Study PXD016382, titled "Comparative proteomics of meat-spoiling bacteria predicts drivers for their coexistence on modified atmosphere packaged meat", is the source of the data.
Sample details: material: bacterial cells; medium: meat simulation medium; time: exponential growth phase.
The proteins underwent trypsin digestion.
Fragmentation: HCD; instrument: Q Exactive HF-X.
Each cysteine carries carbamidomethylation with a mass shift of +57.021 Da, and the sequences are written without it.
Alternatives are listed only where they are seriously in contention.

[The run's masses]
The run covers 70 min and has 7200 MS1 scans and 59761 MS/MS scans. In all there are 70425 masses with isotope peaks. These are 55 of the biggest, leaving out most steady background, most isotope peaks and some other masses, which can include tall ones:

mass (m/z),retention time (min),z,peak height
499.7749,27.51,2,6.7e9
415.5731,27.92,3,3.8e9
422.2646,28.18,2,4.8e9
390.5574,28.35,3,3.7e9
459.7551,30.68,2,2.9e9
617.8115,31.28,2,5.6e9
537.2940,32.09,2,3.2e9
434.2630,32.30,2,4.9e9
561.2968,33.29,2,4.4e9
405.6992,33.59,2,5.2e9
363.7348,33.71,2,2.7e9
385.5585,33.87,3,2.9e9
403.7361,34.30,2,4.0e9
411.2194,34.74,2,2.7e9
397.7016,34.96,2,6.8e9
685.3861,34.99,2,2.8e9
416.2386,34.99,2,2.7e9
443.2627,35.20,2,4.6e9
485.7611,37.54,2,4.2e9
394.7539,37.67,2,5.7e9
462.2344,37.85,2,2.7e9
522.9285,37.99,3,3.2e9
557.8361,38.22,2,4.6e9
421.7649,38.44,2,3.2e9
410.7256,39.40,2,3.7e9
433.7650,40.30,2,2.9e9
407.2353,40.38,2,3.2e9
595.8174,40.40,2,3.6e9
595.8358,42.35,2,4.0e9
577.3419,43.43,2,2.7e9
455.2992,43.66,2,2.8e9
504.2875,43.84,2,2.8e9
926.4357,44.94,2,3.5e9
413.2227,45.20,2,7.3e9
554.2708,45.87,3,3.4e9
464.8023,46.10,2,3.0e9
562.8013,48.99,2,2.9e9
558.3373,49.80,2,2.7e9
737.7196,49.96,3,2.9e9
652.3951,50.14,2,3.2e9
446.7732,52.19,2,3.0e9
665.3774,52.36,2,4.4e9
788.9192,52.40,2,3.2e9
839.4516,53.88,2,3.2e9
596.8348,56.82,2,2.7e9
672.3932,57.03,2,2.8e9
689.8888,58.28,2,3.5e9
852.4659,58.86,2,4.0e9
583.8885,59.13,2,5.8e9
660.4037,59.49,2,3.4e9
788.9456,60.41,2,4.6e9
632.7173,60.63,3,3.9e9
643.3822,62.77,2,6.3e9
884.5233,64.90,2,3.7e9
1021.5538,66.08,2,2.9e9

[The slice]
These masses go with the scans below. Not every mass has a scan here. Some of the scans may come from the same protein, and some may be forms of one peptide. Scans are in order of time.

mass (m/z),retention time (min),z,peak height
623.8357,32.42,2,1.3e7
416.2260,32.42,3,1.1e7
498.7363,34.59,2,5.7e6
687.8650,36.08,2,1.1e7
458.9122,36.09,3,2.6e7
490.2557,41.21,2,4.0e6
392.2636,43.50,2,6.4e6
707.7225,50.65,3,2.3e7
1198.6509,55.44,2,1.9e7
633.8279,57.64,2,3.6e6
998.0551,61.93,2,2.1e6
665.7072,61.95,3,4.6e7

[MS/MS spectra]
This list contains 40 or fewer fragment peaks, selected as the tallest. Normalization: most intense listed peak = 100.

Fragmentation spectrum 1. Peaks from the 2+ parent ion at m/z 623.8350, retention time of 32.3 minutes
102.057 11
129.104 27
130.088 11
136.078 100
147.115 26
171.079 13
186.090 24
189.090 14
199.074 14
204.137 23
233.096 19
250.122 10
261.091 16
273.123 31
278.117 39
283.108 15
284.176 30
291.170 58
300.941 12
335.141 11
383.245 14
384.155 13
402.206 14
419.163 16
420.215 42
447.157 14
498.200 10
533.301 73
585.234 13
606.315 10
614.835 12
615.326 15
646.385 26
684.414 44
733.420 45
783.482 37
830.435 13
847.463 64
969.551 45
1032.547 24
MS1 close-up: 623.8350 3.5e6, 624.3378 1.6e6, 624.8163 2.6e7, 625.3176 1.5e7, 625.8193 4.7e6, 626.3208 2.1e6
Peak assignments:
  102.057 imm(E)
  129.104 y1-18
  130.088 y1-17
  136.078 imm(Y)
  147.115 y1
  250.122 a2
  261.091 b2-17
  278.117 b2
  284.176 y2
  335.141 b3
  383.245 y3
  447.157 b4-17
  533.301 y10-18(2+)
  615.326 prec-17(2+)
  684.414 y6
  783.482 y7
  969.551 y9
First choice: YNGEVSTIVHK
Posterior probability: 0.99
Lower-ranked matches: none close
Further peaks fit a co-eluting peptide: ESGQNSILESGK [z=2] - y2 204.137, y3 291.170, y4 420.215, y6 646.385, y7 733.420, y8 847.463, y10 1032.547

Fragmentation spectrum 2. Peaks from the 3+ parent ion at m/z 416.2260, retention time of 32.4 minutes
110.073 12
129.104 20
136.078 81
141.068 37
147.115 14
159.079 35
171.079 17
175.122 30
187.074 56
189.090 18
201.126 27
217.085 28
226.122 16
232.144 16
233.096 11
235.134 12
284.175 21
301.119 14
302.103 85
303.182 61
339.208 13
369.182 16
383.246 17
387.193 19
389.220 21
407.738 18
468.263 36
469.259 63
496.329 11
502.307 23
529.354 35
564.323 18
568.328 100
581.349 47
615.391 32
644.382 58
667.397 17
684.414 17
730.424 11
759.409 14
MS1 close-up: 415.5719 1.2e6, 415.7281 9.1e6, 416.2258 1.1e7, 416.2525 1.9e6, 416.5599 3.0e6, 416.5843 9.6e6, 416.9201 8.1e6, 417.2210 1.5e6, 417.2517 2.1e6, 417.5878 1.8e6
Same neutral mass as scan 1, at another charge and at about the same time. Recurring here: scan 1's y1, y2, y3 and y6.
Peak assignments:
  110.073 imm(H)
  129.104 y1-18
  136.078 imm(Y)
  147.115 y1
  284.175 y2
  383.246 y3
  496.329 y4
  684.414 y6
First choice: YNGEVSTIVHK
Posterior probability: 0.90
Lower-ranked matches: none close
Further peaks fit a co-eluting peptide: ADDIIAGR [z=2] - y1 175.122, b2 187.074, y2 232.144, b3 302.103, y3 303.182, y5 529.354, y6 644.382, y7 759.409

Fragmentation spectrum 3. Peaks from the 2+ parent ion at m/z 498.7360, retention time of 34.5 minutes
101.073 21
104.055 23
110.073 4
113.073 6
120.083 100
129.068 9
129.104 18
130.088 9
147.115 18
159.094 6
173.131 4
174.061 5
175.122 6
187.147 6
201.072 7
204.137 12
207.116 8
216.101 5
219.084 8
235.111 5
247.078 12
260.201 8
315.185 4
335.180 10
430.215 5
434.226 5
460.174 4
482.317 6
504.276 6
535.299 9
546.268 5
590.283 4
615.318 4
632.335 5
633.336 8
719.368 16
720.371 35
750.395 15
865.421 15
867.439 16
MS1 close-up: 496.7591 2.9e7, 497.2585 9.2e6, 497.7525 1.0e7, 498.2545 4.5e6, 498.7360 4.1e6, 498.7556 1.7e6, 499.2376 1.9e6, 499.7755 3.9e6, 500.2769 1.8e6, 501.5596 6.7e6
Peak assignments:
  101.073 imm(Q)
  104.055 imm(M)
  129.104 y1-18
  130.088 y1-17
  147.115 y1
  204.137 y2
  219.084 a2
  247.078 b2
  335.180 y3
  535.299 y5
  750.395 y7
  865.421 y8
First choice: MDSQSLMGK
Posterior probability: 0.99
Lower-ranked matches: none close

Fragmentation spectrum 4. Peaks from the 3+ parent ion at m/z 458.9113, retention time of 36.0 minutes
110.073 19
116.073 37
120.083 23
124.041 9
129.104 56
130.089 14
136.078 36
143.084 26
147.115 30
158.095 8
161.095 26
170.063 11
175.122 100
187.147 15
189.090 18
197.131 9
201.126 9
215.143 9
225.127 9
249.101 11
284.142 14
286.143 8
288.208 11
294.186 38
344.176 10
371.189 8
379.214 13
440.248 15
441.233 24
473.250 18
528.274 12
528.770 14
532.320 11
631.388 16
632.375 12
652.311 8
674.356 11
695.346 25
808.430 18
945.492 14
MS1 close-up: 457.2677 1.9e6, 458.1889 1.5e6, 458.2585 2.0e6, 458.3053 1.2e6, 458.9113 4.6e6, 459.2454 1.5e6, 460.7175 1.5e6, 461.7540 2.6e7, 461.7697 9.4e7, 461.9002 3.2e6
Peak assignments:
  110.073 imm(H)
  120.083 imm(F)
  129.104 y1-18
  130.089 y1-17
  147.115 y1
  161.095 a2
  189.090 b2
  294.186 y2
  379.214 IQH internal
  473.250 y8(2+)
  528.274 y9-18(2+)
  528.770 y9-17(2+)
  695.346 y6
  808.430 y7
  945.492 y8
First choice: STIQHLGTQDFK
Posterior probability: 0.99
Lower-ranked matches: none close

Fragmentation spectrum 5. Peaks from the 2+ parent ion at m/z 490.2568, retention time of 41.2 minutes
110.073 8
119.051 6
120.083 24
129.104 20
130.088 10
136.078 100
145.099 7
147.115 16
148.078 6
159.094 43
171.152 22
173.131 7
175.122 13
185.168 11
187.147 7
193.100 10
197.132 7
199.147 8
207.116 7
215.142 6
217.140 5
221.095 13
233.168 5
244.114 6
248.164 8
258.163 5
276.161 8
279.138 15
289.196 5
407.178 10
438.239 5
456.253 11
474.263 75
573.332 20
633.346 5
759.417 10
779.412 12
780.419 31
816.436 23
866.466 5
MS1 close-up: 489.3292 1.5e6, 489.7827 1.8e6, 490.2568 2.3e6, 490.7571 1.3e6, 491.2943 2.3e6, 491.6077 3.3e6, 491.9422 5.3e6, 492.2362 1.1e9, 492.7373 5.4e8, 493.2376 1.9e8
Peak assignments:
  129.104 y1-18
  130.088 y1-17
  136.078 imm(Y)
  147.115 y1
  159.094 imm(W)
  193.100 a2
  197.132 VP internal
  221.095 b2
  244.114 GW internal
  276.161 y2
  407.178 b3
  456.253 y4-18
  474.263 y4
  573.332 y5
  759.417 y6
  816.436 y7
First choice: YGWVPTEK
Posterior probability: 0.99
Lower-ranked matches: none close

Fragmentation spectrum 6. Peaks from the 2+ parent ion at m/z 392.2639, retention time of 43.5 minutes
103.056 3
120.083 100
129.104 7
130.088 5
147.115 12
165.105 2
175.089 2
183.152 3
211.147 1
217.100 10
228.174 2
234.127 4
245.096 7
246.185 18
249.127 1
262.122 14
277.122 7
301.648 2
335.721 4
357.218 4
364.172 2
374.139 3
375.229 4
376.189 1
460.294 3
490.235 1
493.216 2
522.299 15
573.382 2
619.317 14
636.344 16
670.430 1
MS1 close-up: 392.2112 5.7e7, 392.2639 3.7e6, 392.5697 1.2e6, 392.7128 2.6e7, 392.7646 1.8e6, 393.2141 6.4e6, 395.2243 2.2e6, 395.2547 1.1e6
Peak assignments:
  183.152 a2
  211.147 b2
  335.721 y6(2+)
  460.294 y4
  573.382 y5
  670.430 y6
First choice: LPITLAR
Posterior probability: 0.90
Lower-ranked matches: none close

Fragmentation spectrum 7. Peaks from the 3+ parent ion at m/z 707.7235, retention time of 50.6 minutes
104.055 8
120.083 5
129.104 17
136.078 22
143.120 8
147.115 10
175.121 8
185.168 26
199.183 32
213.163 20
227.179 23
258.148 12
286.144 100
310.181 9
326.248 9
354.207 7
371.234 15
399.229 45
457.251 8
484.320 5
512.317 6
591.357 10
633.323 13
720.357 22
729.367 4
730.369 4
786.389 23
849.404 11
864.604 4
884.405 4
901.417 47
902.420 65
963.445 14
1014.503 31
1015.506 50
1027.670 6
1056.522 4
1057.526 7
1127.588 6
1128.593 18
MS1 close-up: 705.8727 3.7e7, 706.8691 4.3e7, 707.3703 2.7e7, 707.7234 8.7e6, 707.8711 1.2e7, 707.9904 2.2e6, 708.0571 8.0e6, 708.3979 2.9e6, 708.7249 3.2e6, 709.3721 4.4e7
Peak assignments:
  104.055 imm(M)
  136.078 imm(Y)
  175.121 y1
  185.168 a2
  213.163 b2
  326.248 b3
  633.323 y5
  720.357 y6
  849.404 y7
  864.604 b8
  963.445 y8
  1027.670 b9
First choice: VLLVKPLTYMNESGQCIR
Posterior probability: 0.99
Lower-ranked matches: none close
Further peaks fit a co-eluting peptide: GDILIDGGNTFYK [z=2] - y1 147.115, b3 286.144, y2 310.181, b4 399.229, y3 457.251, b5 512.317, y6 729.367, y7 786.389, y8 901.417, y9 1014.503, y10 1127.588

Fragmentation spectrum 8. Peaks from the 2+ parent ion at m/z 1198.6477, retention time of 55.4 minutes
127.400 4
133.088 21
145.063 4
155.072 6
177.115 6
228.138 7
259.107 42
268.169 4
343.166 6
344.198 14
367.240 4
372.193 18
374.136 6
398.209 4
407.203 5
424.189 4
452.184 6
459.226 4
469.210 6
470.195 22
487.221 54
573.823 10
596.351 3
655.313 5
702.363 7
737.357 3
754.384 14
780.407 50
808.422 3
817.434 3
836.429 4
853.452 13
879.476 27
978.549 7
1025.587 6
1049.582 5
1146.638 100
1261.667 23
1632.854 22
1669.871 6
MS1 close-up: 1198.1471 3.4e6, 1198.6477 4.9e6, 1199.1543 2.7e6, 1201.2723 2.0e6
Peak assignments:
  596.351 b6-18
  702.363 y7
  1025.587 y10
  1669.871 y17
First choice: LANTTIIGASDVTNPLIGENGAVR
Posterior probability: 0.55
Lower-ranked matches: none close

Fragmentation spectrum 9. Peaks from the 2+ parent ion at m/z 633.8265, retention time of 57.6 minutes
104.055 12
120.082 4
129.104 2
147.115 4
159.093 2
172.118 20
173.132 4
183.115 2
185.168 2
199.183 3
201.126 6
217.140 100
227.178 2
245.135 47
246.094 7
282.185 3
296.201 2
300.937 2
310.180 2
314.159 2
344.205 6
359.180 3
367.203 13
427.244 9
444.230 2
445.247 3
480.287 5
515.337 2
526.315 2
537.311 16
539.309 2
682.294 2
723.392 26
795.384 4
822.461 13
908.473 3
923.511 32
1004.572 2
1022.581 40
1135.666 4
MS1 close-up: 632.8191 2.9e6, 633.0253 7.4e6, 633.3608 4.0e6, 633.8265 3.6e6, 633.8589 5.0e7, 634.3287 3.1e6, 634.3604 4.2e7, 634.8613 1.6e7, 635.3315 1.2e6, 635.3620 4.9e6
Peak assignments:
  104.055 imm(M)
  129.104 y1-18
  147.115 y1
  246.094 b2
  359.180 b3
  682.294 y6
  795.384 y7
  908.473 y8
First choice: MNIIIAMDSMK
Posterior probability: 0.90
Lower-ranked matches: none close
Further peaks fit a co-eluting peptide: MIVTVWGLGYK [z=2] - b2 245.135, y2 310.180, b3 344.205, y3 367.203, y4 480.287, y5 537.311, y6 723.392, y7 822.461, y8 923.511, y9 1022.581, y10 1135.666

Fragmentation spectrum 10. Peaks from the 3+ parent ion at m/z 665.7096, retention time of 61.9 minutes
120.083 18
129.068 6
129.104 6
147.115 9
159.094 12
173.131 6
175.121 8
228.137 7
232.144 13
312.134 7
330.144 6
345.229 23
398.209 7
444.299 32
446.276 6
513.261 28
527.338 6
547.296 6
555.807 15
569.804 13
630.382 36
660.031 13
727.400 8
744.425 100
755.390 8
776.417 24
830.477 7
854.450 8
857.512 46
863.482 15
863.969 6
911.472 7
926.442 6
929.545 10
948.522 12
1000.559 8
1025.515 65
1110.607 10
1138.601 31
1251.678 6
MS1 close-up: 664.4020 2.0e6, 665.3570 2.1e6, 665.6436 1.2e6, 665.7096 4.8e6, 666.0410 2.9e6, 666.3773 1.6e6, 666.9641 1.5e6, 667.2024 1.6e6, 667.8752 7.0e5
Peak assignments:
  129.104 a2
  159.094 imm(W)
  175.121 y1
  228.137 NI internal
  232.144 y2
  345.229 y3
  444.299 y4
  513.261 b10(2+)
  527.338 b5
  569.804 b11(2+)
  630.382 y5
  660.031 prec-17(3+)
  727.400 y6-17
  744.425 y6
  776.417 b14(2+)
  854.450 b8
  857.512 y7
  911.472 b9
  948.522 y17(2+)
  1025.515 b10
  1110.607 a11
  1138.601 b11
  1251.678 b12
First choice: VGITRPDDGNIINWVLGR
Posterior probability: 0.99
Lower-ranked matches: none close

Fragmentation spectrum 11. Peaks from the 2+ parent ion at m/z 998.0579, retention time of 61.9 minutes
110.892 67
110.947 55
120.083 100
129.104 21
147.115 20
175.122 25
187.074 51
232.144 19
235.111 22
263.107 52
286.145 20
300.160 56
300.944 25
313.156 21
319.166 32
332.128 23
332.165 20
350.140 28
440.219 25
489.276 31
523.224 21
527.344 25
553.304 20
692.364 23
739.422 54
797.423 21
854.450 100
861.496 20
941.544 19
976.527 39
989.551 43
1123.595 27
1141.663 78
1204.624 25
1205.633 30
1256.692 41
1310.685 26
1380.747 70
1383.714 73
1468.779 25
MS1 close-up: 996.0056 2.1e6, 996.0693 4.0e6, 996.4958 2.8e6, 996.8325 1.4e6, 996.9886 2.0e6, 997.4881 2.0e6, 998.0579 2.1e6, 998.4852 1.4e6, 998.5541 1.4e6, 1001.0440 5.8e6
Same neutral mass as scan 10, in a different charge state and at about the same time. Shared peaks include that scan's b8, y1 and y2.
Peak assignments:
  129.104 a2
  175.122 y1
  232.144 y2
  739.422 b7
  854.450 b8
  989.551 prec-17(2+)
  1141.663 y10
  1256.692 y11
  1468.779 y13
First choice: VGITRPDDGNIINWVLGR
Posterior probability: 0.90
Lower-ranked matches: none close
Further peaks fit a co-eluting peptide: FDFSDPYFDSGVVMAVAK [z=2] - y1 147.115, b2 263.107, y9 861.496, y10 976.527, y11 1123.595, y13 1383.714

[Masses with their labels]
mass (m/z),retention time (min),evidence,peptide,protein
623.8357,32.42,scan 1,YNGEVSTIVHK,pth
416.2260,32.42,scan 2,YNGEVSTIVHK,pth
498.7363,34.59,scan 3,MDSQSLMGK,garK
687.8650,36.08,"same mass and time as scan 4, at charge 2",STIQHLGTQDFK,pth
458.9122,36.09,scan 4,STIQHLGTQDFK,pth
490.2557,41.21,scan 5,YGWVPTEK,garK
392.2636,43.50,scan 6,LPITLAR,garK
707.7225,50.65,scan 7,VLLVKPLTYMNESGQCIR,pth
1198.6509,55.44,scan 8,LANTTIIGASDVTNPLIGENGAVR (uncertain),"garK, if the peptide is right"
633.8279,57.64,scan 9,MNIIIAMDSMK,garK
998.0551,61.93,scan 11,VGITRPDDGNIINWVLGR,pth
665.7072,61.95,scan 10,VGITRPDDGNIINWVLGR,pth

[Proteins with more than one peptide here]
- Scans 1, 2, 4, 7, 10 and 11: 4 peptides of Peptidyl-tRNA hydrolase (pth, A0A1D2L0H7). These scans cover residues 42-52, 56-73, 116-127 and 131-148 of its 188 residues.
- Scans 3, 5, 6 and 9: 4 peptides of Glycerate 2-kinase (garK, A0A1D2L5K2). These scans cover residues 1-11, 76-83 and 289-304 of its 370 residues. Scan 8 may belong here too.